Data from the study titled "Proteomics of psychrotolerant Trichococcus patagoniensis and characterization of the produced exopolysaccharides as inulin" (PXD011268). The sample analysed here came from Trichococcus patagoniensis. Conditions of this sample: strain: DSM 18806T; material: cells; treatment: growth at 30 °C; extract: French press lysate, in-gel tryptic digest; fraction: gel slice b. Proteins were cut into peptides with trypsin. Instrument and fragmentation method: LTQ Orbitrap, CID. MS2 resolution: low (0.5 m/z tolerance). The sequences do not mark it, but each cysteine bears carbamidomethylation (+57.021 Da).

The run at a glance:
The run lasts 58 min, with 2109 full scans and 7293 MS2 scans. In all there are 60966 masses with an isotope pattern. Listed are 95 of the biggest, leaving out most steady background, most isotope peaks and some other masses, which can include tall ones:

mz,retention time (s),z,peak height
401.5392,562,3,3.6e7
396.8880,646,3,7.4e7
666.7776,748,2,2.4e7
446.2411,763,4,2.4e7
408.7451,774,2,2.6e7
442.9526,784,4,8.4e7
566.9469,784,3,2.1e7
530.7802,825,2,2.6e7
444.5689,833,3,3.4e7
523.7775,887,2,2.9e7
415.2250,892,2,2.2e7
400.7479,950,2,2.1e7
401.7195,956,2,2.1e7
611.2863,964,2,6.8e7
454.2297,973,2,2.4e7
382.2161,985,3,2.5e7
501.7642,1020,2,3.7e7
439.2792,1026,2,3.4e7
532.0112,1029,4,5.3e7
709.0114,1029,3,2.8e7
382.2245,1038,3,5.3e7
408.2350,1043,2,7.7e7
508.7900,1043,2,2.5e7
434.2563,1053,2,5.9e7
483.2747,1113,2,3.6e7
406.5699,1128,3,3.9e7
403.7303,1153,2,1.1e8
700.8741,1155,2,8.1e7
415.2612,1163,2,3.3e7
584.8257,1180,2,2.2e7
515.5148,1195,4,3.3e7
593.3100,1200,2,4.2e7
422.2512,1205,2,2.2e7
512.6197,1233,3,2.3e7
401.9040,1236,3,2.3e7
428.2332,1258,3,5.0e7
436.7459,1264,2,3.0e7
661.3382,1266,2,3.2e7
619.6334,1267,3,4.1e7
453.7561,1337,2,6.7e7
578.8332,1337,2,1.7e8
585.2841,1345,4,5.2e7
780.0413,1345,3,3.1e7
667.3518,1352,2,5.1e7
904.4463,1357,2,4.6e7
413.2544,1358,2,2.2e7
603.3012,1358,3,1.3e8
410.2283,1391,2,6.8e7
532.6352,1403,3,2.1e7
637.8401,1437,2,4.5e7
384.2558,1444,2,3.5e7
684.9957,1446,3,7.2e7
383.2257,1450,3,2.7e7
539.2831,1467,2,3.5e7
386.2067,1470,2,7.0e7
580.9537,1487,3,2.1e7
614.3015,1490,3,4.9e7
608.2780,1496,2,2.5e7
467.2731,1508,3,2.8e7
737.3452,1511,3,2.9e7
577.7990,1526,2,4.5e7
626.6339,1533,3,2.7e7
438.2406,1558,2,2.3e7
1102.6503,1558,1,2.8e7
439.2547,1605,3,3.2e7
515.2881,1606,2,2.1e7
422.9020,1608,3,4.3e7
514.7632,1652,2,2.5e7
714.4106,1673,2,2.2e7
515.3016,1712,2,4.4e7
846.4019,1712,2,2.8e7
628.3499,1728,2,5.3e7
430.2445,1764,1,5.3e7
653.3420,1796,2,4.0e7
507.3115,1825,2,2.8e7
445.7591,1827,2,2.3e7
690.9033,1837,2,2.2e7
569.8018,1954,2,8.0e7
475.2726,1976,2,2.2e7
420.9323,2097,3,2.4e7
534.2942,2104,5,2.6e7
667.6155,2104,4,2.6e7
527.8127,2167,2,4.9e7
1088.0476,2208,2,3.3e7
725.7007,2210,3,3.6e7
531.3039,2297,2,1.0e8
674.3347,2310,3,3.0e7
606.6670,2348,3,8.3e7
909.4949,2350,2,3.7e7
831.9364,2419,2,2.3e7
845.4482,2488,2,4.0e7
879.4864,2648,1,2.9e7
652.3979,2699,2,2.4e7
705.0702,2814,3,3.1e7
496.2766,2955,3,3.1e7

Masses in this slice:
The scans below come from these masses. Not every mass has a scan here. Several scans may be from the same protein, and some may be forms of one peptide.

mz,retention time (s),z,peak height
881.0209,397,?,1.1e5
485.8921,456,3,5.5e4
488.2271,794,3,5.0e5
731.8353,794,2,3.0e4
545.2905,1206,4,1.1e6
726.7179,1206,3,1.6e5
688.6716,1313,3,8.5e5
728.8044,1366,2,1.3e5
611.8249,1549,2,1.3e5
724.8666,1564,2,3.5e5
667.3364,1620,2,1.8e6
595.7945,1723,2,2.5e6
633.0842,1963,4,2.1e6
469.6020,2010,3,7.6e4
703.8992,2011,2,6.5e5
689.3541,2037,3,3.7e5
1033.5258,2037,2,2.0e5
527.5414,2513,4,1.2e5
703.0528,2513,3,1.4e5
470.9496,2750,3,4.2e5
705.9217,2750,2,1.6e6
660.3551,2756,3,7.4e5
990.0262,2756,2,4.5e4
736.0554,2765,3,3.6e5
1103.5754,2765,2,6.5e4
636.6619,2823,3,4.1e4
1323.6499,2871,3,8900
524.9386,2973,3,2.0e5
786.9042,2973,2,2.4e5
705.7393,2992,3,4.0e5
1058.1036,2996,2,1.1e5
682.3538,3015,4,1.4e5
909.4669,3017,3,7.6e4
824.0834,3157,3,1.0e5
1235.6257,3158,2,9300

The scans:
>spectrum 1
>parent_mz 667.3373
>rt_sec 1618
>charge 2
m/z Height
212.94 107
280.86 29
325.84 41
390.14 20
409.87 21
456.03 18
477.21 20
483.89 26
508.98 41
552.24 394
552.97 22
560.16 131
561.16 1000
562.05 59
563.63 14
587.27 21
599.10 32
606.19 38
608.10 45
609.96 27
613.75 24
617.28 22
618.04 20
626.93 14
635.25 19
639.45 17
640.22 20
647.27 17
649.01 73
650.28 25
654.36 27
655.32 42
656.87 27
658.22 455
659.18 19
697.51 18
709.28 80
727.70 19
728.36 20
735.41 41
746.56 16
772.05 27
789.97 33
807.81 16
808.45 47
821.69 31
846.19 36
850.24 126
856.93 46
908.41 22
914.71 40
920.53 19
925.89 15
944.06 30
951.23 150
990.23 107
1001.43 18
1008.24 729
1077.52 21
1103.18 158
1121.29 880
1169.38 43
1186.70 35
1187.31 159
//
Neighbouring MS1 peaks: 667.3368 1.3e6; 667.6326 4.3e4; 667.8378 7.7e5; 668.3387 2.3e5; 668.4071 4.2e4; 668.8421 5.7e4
Labelled peaks:
212.94	b2
552.24	y10-H2O++
561.16	y10++
599.10	b6
606.19	y5
658.22	precursor-H2O++
728.36	b7
850.24	y7
951.23	y8
990.23	y9-H2O
1008.24	y9
1103.18	y10-H2O
1121.29	y10
1169.38	b11-H2O
1187.31	b11
What it could be:
1) VIIGTDEESGWK, 99%
Protein: Succinyl-diaminopimelate desuccinylase (C8U37_109141, A0A2T5IKL9)

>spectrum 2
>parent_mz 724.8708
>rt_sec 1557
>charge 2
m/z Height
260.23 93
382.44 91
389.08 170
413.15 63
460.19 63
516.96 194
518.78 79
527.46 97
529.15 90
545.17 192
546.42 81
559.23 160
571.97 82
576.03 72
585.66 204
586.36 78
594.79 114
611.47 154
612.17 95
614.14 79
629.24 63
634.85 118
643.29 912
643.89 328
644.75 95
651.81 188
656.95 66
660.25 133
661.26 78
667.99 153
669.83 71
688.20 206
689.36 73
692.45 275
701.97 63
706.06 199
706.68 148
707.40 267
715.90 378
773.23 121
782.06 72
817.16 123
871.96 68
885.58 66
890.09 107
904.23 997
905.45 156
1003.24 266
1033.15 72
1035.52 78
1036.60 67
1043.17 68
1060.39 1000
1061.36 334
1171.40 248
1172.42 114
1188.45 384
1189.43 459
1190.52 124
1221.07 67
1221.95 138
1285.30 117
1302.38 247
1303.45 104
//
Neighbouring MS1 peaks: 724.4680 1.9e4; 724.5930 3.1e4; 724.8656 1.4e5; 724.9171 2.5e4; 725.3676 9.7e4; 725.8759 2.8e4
Labelled peaks:
389.08	b3 or y3
545.17	b5
559.23	y5
585.66	y11-H2O++
594.79	y11++
614.14	b6-H2O
643.29	y12++
688.20	y6
689.36	y6 M+1
715.90	precursor-H2O++
817.16	y7
890.09	b8
904.23	y8
1003.24	y9
1060.39	y10
1061.36	y10 M+1
1171.40	b11-H2O or y11-NH3
1188.45	y11
1189.43	b11
1190.52	b11 M+1
1302.38	b12
1303.45	b12 M+1
What it could be:
1) YPQGVSEEGIEIK, 99%
Protein: Succinyl-diaminopimelate desuccinylase (C8U37_109141, A0A2T5IKL9)

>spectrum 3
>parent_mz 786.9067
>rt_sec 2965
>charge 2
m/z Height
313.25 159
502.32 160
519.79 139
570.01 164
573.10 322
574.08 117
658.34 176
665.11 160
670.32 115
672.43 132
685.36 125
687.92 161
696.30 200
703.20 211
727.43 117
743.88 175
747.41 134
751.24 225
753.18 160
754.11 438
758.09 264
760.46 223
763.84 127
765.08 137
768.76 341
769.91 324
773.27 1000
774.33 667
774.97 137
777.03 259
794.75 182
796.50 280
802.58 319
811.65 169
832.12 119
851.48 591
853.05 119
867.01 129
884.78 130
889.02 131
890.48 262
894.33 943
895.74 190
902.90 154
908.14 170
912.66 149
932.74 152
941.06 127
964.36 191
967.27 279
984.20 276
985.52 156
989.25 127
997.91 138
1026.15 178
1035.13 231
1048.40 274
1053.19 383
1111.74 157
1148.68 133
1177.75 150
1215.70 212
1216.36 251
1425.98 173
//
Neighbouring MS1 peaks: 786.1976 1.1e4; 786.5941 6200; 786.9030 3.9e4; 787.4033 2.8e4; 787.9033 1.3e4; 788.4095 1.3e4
Labelled peaks:
573.10	b6-H2O
574.08	b6-H2O M+1
665.11	y5
751.24	y13++
777.03	b8
908.14	b9
1053.19	y9
1216.36	y10
What it could be:
1) ATAIYADAMYELLK, 99%
Protein: Succinyl-diaminopimelate desuccinylase (C8U37_109141, A0A2T5IKL9)

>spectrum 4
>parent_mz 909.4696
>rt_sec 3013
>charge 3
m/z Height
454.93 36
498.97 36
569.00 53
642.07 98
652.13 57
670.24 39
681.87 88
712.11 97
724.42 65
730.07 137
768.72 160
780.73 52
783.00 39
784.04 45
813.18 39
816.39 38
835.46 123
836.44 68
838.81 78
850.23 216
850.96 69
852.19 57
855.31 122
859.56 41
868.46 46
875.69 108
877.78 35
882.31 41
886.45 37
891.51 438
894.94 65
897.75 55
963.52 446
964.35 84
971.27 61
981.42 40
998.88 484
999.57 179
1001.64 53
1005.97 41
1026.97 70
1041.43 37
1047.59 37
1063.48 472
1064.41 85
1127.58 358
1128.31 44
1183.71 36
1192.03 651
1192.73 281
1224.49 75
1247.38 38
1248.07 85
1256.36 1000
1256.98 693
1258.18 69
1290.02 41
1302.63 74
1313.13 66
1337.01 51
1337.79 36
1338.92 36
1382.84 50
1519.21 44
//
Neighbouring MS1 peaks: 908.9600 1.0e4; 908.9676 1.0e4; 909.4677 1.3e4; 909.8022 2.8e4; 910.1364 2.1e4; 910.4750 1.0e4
Labelled peaks:
724.42	y6
730.07	b6
768.72	y14++
835.46	b15-H2O++
850.23	y15++
963.52	y17++
998.88	y18++
1063.48	y19++
1127.58	y20++
1192.03	y21++
1224.49	y11
1248.07	y22-H2O++ or y22-NH3++
1256.36	y22++
1313.13	y23++
What it could be:
1) TLEEQEAIIYAQLGQLSDAYSKQK, 99%
Protein: Malate dehydrogenase (Oxaloacetate-decarboxylating) (C8U37_1296, A0A2T5I980)

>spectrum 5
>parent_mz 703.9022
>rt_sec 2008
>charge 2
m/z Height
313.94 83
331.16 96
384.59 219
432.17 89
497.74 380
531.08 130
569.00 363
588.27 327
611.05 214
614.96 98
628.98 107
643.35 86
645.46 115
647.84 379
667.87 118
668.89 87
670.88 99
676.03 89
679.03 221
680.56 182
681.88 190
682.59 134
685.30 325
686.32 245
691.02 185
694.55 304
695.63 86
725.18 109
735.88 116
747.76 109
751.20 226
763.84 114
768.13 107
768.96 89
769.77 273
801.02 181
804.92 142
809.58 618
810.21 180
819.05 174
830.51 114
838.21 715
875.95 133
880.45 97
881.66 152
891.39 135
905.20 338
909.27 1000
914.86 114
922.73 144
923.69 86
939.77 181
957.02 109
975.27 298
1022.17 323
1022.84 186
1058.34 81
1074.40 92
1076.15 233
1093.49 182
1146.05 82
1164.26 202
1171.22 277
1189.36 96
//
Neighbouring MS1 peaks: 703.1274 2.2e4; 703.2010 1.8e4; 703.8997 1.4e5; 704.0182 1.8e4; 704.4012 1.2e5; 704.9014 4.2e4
Labelled peaks:
313.94	b3
331.16	y3
432.17	y4
531.08	y5
569.00	b6
588.27	y6
694.55	precursor-H2O++
751.20	y7
819.05	b8
838.21	y8
909.27	y9
975.27	b10
1022.17	y10
1058.34	b11-H2O
1093.49	y11
1164.26	y12
1189.36	b12
What it could be:
1) LEAALASYGVTIAK, 99%
Protein: Succinyl-diaminopimelate desuccinylase (C8U37_109141, A0A2T5IKL9)

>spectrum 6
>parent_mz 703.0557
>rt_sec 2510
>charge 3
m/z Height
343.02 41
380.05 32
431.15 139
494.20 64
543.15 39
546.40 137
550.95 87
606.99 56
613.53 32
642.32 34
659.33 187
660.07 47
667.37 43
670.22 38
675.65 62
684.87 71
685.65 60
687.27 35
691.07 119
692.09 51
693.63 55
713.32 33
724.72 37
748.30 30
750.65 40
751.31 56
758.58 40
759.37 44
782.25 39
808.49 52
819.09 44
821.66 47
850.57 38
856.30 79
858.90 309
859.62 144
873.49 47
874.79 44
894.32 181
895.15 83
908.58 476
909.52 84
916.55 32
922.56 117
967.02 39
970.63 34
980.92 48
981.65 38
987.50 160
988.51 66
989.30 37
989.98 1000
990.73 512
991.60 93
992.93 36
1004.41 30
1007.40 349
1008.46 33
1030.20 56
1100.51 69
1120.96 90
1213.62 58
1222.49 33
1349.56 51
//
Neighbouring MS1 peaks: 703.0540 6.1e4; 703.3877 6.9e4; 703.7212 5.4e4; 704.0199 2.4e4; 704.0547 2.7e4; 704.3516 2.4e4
Labelled peaks:
431.15	y4
494.20	y9++
546.40	y5
550.95	y10++
642.32	y6-NH3
659.33	y6
758.58	y7
808.49	y15++
858.90	y16++
873.49	y8
894.32	b8
895.15	b8 M+1
908.58	y17++
967.02	b18++
987.50	y9
988.51	y9 M+1
989.98	y18++
1007.40	b9
1008.46	b9 M+1
1100.51	y10
1213.62	y11
1349.56	b12
What it could be:
1) KYVTDTSVILNDVLDAGKR, 99%
Protein: Adenylosuccinate synthetase (purA, A0A2T5IIK4)

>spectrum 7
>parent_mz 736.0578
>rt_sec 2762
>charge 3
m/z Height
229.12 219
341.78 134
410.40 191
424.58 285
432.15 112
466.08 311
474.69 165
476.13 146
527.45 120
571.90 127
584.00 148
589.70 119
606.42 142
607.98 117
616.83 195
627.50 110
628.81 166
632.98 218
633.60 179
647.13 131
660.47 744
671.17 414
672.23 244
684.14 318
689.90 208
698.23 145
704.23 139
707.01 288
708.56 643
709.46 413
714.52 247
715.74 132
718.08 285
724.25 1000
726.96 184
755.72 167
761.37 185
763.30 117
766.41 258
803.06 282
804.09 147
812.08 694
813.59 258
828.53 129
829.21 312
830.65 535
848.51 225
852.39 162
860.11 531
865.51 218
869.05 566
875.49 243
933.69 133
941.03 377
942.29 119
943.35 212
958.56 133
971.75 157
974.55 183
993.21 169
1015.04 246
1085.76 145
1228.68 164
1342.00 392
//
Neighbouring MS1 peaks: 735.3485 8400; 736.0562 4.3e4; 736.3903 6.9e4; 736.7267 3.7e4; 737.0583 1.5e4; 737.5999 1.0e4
Labelled peaks:
229.12	b2
633.60	y11++
647.13	y5
660.47	y17+++
671.17	b12++
689.90	y12++
707.01	b13++
763.30	y13++
812.08	y14++
828.53	b7
830.65	b15++
848.51	y7-NH3
860.11	y15-H2O++
865.51	y7
869.05	y15++
What it could be:
1) DLLQNPFLNKGTAFTLEER, 99%
Protein: Malate dehydrogenase (Oxaloacetate-decarboxylating) (C8U37_1296, A0A2T5I980)

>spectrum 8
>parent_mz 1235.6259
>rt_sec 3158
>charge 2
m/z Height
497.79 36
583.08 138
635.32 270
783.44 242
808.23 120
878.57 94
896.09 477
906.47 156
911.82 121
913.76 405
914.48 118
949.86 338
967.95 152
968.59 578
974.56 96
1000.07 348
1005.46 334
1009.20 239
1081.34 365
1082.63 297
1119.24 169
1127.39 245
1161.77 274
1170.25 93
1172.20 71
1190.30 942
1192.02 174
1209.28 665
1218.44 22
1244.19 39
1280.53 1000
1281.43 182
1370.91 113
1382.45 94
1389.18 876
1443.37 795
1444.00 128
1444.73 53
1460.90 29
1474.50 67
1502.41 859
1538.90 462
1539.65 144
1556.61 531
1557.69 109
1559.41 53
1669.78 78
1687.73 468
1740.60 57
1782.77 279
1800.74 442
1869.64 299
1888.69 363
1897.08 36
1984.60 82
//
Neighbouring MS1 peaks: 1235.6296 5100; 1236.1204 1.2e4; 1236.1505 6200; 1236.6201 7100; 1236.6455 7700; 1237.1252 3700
Labelled peaks:
583.08	y5 or b5-H2O
783.44	y7
914.48	b8
1009.20	b9-H2O
1081.34	y10
1172.20	b10-H2O
1190.30	b10
1209.28	y11
1244.19	b11-NH3
1280.53	y12
1281.43	y12 M+1
1443.37	y13
1474.50	a13
1502.41	b13
1539.65	y14-NH3
1556.61	y14
1557.69	y14 M+1
1559.41	b14
1687.73	b15
1740.60	y16
1782.77	b16-H2O
1800.74	b16
1869.64	y17
1984.60	b18-H2O
What it could be:
1) TLEEQEAIIYAQLGQLSDAYSK, 99%
Protein: Malate dehydrogenase (Oxaloacetate-decarboxylating) (C8U37_1296, A0A2T5I980)

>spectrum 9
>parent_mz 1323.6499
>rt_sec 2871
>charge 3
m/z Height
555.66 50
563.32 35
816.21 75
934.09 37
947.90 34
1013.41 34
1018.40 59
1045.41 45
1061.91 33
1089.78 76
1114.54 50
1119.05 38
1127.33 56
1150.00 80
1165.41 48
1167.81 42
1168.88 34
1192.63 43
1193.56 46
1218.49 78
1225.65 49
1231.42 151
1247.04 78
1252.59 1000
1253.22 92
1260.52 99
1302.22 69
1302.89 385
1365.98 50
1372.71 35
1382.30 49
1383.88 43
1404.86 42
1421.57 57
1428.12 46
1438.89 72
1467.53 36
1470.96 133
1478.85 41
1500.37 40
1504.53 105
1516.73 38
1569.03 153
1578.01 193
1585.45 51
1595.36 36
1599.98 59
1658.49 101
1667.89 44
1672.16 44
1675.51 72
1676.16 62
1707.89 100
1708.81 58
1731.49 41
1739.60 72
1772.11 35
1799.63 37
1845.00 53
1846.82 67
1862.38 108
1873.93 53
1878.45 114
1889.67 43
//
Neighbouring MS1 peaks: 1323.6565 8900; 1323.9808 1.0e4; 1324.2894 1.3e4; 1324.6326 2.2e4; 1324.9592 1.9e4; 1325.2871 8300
Labelled peaks: no assignments
What it could be: no reliable match

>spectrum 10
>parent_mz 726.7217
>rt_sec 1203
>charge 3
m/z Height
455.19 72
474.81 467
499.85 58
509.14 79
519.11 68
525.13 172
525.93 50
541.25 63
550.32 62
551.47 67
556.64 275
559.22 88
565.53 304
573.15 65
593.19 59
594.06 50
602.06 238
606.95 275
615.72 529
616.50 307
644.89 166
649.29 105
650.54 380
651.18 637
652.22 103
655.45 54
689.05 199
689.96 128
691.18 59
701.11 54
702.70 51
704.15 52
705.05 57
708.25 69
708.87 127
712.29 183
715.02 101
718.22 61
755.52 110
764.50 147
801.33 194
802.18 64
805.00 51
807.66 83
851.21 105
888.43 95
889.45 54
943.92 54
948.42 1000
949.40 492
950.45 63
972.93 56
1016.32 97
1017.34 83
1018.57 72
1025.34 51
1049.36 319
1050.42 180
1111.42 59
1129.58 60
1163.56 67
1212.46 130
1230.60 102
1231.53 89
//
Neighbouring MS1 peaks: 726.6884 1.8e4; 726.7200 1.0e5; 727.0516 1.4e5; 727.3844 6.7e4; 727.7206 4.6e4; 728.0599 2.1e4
Labelled peaks:
455.19	y5
474.81	y10++
525.13	y11++
556.64	b10-NH3++ or b10-H2O++
565.53	b10++
615.72	b11++
650.54	y19+++
651.18	y7
652.22	y7 M+1
689.05	y20+++ or y14++
704.15	y8-H2O
764.50	b14++
801.33	b7
802.18	b7 M+1
851.21	y9
888.43	b8
889.45	b8 M+1
948.42	y10
949.40	y10 M+1
1016.32	b9 or b20++
1049.36	y11
1050.42	y11 M+1
1111.42	b10-H2O
1129.58	b10
1212.46	b11-H2O
1230.60	b11
1231.53	b11 M+1
What it could be:
1) IDSVRDDSKITPEAPVGPGPK, 90%
Protein: Succinyl-diaminopimelate desuccinylase (C8U37_109141, A0A2T5IKL9)

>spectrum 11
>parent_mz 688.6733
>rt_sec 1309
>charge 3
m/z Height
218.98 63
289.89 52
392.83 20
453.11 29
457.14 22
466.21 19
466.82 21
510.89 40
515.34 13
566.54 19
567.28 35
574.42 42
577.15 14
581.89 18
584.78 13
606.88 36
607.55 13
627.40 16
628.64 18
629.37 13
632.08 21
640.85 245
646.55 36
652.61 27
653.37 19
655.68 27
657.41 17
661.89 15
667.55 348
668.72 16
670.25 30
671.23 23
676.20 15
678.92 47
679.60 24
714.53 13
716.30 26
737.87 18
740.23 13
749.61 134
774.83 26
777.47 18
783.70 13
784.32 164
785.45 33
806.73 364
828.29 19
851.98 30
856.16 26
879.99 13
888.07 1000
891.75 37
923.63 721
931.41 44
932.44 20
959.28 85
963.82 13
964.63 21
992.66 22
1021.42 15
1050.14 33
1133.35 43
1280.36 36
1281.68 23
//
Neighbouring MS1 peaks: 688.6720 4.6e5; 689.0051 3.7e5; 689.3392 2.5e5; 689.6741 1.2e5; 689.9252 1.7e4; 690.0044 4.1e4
Labelled peaks:
218.98	b2
289.89	b3
453.11	b4
510.89	b9++
606.88	y11++
640.85	b11++
670.25	y6-NH3
749.61	y13++
784.32	y7
785.45	y7 M+1
806.73	y14++
888.07	y15++
923.63	y16++
959.28	y17++
1133.35	b10
1280.36	b11
What it could be:
1) M(ox)AAYNERPAIM(ox)PISNPTR, 99%
Protein: Malate dehydrogenase (Oxaloacetate-decarboxylating) (C8U37_1296, A0A2T5I980)

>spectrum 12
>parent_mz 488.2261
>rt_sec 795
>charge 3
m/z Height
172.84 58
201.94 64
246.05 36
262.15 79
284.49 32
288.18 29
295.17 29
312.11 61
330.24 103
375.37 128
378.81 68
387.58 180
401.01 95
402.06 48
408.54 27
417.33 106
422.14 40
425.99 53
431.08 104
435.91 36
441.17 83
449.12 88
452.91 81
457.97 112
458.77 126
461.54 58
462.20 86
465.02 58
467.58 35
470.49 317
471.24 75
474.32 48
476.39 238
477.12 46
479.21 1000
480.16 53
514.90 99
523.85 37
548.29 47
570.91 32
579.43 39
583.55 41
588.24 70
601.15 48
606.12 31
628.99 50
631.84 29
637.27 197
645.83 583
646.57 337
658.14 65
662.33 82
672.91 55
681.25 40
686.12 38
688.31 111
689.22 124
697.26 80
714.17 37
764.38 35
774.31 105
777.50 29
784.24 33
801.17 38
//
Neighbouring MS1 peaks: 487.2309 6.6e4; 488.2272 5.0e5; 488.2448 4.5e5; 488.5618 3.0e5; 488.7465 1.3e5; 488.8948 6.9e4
Labelled peaks:
401.01	b7++
417.33	y3
431.08	y10+++
514.90	b9-H2O++
523.85	b9++
548.29	y4
645.83	y10++
662.33	y5
777.50	y6
What it could be:
1) TADRNQDNMEIR, 99%
Protein: Putative aminopeptidase FrvX (C8U37_10184, A0A2T5IQZ8)

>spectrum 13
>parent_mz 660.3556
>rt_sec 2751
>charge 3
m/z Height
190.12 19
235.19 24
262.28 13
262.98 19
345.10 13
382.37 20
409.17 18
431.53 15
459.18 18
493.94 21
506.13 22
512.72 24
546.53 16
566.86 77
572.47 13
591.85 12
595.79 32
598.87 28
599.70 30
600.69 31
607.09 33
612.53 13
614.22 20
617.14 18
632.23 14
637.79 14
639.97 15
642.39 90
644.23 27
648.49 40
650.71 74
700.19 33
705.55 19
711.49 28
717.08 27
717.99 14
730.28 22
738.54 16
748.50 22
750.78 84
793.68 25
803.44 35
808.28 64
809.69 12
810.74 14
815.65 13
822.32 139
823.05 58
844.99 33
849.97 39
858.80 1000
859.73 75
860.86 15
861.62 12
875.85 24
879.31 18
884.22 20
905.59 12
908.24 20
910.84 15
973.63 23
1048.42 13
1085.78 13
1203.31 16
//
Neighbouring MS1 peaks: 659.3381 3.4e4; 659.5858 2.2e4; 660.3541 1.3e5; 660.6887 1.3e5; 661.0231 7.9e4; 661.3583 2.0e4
Labelled peaks:
235.19	a2
642.39	y6-NH3
748.50	b7-H2O
750.78	y14++
849.97	y16-H2O++
858.80	y16++
What it could be:
1) YVTDTSVILNDVLDAGKR, 99%
Protein: Adenylosuccinate synthetase (purA, A0A2T5IIK4)

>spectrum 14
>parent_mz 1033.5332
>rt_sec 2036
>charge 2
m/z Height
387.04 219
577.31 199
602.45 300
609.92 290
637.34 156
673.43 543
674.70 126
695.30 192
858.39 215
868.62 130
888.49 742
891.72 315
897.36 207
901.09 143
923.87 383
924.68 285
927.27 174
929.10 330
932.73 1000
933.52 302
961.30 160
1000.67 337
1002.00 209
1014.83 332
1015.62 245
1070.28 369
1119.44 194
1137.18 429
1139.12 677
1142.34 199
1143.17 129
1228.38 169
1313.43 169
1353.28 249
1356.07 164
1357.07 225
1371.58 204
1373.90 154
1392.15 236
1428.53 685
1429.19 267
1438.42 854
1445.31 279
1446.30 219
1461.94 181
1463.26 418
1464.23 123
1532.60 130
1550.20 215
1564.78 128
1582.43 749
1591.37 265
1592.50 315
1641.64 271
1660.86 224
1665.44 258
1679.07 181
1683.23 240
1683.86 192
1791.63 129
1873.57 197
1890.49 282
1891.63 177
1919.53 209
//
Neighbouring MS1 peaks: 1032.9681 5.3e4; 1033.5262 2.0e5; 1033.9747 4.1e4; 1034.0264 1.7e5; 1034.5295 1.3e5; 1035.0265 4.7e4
Labelled peaks:
609.92	b7-H2O
695.30	y6
891.72	y17++
927.27	b10
929.10	y8
1119.44	b12-H2O
1137.18	b12
1139.12	y10
1371.58	b14
1438.42	y13
1582.43	y15
1641.64	b17
1665.44	y16-H2O
1919.53	b19
What it could be:
1) ALVVTGSPSDPIAYNGVDYK, 99%
Protein: Malate dehydrogenase (Oxaloacetate-decarboxylating) (C8U37_1296, A0A2T5I980)

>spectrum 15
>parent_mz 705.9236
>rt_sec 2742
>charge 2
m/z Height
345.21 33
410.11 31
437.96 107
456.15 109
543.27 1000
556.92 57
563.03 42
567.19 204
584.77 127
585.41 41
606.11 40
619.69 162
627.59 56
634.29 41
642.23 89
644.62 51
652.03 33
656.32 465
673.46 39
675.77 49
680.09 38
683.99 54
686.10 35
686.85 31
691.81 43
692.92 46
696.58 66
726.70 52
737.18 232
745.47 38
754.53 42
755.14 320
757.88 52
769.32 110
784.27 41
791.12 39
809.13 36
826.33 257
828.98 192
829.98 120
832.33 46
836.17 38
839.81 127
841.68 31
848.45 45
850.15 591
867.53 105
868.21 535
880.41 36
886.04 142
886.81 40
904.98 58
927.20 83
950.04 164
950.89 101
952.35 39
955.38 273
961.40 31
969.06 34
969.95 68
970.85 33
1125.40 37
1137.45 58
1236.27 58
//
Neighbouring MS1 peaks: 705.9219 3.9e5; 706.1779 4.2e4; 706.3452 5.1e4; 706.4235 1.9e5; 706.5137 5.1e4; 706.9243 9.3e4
Labelled peaks:
345.21	y3
456.15	b5
543.27	y5
567.19	b6-H2O
619.69	y12++
642.23	b7
656.32	y6
737.18	b8-H2O
755.14	b8
769.32	y7
826.33	y8
868.21	b9
955.38	y9
1137.45	b12
What it could be:
1) ATLGLEGLLPTAVR, 99%
Protein: Malate dehydrogenase (Oxaloacetate-decarboxylating) (C8U37_1296, A0A2T5I980)

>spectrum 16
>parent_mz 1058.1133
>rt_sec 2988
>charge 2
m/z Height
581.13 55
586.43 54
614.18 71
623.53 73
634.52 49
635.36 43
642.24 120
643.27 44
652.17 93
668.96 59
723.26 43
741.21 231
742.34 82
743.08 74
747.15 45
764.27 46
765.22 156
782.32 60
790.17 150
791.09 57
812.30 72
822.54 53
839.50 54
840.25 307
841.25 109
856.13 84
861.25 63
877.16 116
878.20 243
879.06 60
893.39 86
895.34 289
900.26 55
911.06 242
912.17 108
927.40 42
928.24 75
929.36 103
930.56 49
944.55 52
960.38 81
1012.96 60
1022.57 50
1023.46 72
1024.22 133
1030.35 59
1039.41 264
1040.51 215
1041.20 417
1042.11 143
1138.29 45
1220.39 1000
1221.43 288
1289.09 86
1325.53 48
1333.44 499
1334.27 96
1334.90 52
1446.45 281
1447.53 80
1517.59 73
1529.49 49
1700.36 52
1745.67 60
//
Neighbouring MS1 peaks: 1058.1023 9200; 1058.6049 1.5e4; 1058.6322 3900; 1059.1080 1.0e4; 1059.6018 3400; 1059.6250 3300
Labelled peaks:
581.13	b6-NH3
652.17	b7-NH3
668.96	b7
764.27	b8-H2O
765.22	b8-NH3
782.32	b8
790.17	y8
791.09	y8 M+1
877.16	b9-H2O
878.20	b9-NH3
879.06	b9-NH3 M+1
895.34	b9
960.38	y10
1030.35	a10
1039.41	y11-H2O
1040.51	y11-H2O M+1
1041.20	b10-NH3
1042.11	b10-NH3 M+1
1138.29	b11-NH3
1220.39	y12
1221.43	y12 M+1
1325.53	b13
1333.44	y13
1334.27	y13 M+1
1446.45	y14
1447.53	y14 M+1
1517.59	y15
1529.49	b15
1745.67	y17
What it could be:
1) IGQANNALLYPGLGFGIVVAK, 90%
Protein: Malate dehydrogenase (Oxaloacetate-decarboxylating) (C8U37_1296, A0A2T5I980)

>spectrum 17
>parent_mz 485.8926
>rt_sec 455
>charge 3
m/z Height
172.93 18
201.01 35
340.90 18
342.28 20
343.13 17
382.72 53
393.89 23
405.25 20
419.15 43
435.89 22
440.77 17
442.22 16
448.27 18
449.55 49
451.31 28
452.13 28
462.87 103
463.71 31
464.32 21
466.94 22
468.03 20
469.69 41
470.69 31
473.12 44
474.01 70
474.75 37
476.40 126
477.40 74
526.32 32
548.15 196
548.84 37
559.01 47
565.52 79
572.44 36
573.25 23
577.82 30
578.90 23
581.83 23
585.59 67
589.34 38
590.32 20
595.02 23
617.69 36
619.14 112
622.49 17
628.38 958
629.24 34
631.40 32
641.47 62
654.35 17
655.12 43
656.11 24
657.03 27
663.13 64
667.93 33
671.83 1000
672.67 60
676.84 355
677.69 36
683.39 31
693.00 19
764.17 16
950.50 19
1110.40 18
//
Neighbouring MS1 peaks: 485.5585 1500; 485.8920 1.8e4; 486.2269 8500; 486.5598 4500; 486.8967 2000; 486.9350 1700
Labelled peaks:
201.01	b2
382.72	y7++
548.15	y10++
619.14	y11-H2O++
628.38	y11++
671.83	y12++
What it could be:
1) LSCTTESSADKEK, 99%
Protein: Alpha-L-rhamnosidase-like protein (C8U37_11081, A0A2T5IK02)

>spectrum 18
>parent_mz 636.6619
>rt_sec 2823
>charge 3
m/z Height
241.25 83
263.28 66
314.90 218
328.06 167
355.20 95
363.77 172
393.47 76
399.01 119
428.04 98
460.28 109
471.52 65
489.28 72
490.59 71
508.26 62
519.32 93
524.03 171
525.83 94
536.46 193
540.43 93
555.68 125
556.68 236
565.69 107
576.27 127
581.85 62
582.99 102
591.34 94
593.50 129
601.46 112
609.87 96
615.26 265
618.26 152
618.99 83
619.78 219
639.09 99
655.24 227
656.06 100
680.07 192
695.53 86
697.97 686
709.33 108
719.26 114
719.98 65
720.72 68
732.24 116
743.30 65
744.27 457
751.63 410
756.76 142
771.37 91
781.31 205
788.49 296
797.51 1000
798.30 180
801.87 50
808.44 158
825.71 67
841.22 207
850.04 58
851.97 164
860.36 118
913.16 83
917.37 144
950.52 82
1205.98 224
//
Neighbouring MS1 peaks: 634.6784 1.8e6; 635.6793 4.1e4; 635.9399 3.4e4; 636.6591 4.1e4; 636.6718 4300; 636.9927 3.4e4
Labelled peaks: no assignments
What it could be: unknown

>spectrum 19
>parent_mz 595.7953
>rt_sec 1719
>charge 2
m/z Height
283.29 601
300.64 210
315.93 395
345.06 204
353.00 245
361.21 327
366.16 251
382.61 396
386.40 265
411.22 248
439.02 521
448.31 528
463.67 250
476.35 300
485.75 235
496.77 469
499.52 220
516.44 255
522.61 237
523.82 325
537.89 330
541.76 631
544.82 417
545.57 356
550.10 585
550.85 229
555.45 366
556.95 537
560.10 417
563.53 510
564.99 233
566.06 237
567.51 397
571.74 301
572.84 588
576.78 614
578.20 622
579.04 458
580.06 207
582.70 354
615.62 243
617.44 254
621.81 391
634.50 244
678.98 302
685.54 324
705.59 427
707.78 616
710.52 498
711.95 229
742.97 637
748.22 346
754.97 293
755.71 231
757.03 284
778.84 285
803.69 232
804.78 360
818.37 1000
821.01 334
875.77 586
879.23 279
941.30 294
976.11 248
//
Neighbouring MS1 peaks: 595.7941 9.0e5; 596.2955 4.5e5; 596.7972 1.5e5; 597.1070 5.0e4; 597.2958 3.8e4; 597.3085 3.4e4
Labelled peaks:
345.06	a4
361.21	y3
448.31	y4
634.50	y5
818.37	y7
941.30	b9-H2O
What it could be:
1) ASDVIAWSEGR, 99%
Protein: Malate dehydrogenase (Oxaloacetate-decarboxylating) (C8U37_1296, A0A2T5I980)

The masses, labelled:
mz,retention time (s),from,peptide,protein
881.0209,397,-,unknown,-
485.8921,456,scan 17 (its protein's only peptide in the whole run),LSCTTESSADKEK,Alpha-L-rhamnosidase-like protein (A0A2T5IK02) (rests on one peptide)
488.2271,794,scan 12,TADRNQDNMEIR,Putative aminopeptidase FrvX (A0A2T5IQZ8)
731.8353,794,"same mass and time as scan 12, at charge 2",TADRNQDNMEIR,Putative aminopeptidase FrvX (A0A2T5IQZ8)
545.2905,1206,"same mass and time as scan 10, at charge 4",IDSVRDDSKITPEAPVGPGPK,Succinyl-diaminopimelate desuccinylase (A0A2T5IKL9)
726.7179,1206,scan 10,IDSVRDDSKITPEAPVGPGPK,Succinyl-diaminopimelate desuccinylase (A0A2T5IKL9)
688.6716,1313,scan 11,M(ox)AAYNERPAIM(ox)PISNPTR,Malate dehydrogenase (Oxaloacetate-decarboxylating) (A0A2T5I980)
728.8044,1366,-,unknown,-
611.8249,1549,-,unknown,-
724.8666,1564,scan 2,YPQGVSEEGIEIK,Succinyl-diaminopimelate desuccinylase (A0A2T5IKL9)
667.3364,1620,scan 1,VIIGTDEESGWK,Succinyl-diaminopimelate desuccinylase (A0A2T5IKL9)
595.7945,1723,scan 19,ASDVIAWSEGR,Malate dehydrogenase (Oxaloacetate-decarboxylating) (A0A2T5I980)
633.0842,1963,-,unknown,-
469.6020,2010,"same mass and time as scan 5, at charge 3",LEAALASYGVTIAK,Succinyl-diaminopimelate desuccinylase (A0A2T5IKL9)
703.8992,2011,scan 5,LEAALASYGVTIAK,Succinyl-diaminopimelate desuccinylase (A0A2T5IKL9)
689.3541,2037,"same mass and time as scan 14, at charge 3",ALVVTGSPSDPIAYNGVDYK,Malate dehydrogenase (Oxaloacetate-decarboxylating) (A0A2T5I980)
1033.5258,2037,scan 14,ALVVTGSPSDPIAYNGVDYK,Malate dehydrogenase (Oxaloacetate-decarboxylating) (A0A2T5I980)
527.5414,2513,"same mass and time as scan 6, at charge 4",KYVTDTSVILNDVLDAGKR,purA
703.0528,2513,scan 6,KYVTDTSVILNDVLDAGKR,purA
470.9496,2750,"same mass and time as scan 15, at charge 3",ATLGLEGLLPTAVR,Malate dehydrogenase (Oxaloacetate-decarboxylating) (A0A2T5I980)
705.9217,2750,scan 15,ATLGLEGLLPTAVR,Malate dehydrogenase (Oxaloacetate-decarboxylating) (A0A2T5I980)
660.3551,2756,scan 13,YVTDTSVILNDVLDAGKR,purA
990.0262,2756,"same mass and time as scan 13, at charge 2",YVTDTSVILNDVLDAGKR,purA
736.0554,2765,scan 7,DLLQNPFLNKGTAFTLEER,Malate dehydrogenase (Oxaloacetate-decarboxylating) (A0A2T5I980)
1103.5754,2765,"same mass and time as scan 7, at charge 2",DLLQNPFLNKGTAFTLEER,Malate dehydrogenase (Oxaloacetate-decarboxylating) (A0A2T5I980)
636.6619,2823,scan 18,unknown,-
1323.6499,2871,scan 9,unknown,-
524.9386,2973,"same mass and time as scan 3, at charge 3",ATAIYADAMYELLK,Succinyl-diaminopimelate desuccinylase (A0A2T5IKL9)
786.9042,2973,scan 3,ATAIYADAMYELLK,Succinyl-diaminopimelate desuccinylase (A0A2T5IKL9)
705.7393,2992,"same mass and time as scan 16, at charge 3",IGQANNALLYPGLGFGIVVAK,Malate dehydrogenase (Oxaloacetate-decarboxylating) (A0A2T5I980)
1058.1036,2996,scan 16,IGQANNALLYPGLGFGIVVAK,Malate dehydrogenase (Oxaloacetate-decarboxylating) (A0A2T5I980)
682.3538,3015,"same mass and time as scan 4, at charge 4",TLEEQEAIIYAQLGQLSDAYSKQK,Malate dehydrogenase (Oxaloacetate-decarboxylating) (A0A2T5I980)
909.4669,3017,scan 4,TLEEQEAIIYAQLGQLSDAYSKQK,Malate dehydrogenase (Oxaloacetate-decarboxylating) (A0A2T5I980)
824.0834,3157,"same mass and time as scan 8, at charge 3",TLEEQEAIIYAQLGQLSDAYSK,Malate dehydrogenase (Oxaloacetate-decarboxylating) (A0A2T5I980)
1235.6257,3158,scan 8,TLEEQEAIIYAQLGQLSDAYSK,Malate dehydrogenase (Oxaloacetate-decarboxylating) (A0A2T5I980)

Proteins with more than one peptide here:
- Scans 1, 2, 3, 5 and 10: 5 peptides of Succinyl-diaminopimelate desuccinylase (C8U37_109141, A0A2T5IKL9). These scans cover residues 26-46, 146-157, 350-376 and 454-467 of its 467 residues.
- Scans 4, 7, 8, 11, 14, 15, 16 and 19: 8 peptides of Malate dehydrogenase (Oxaloacetate-decarboxylating) (C8U37_1296, A0A2T5I980). These scans cover residues 8-64, 392-409 and 415-466 of its 543 residues.
- Scans 6 and 13: 2 peptides of Adenylosuccinate synthetase (purA, A0A2T5IIK4). These scans cover residues 198-216 of its 287 residues.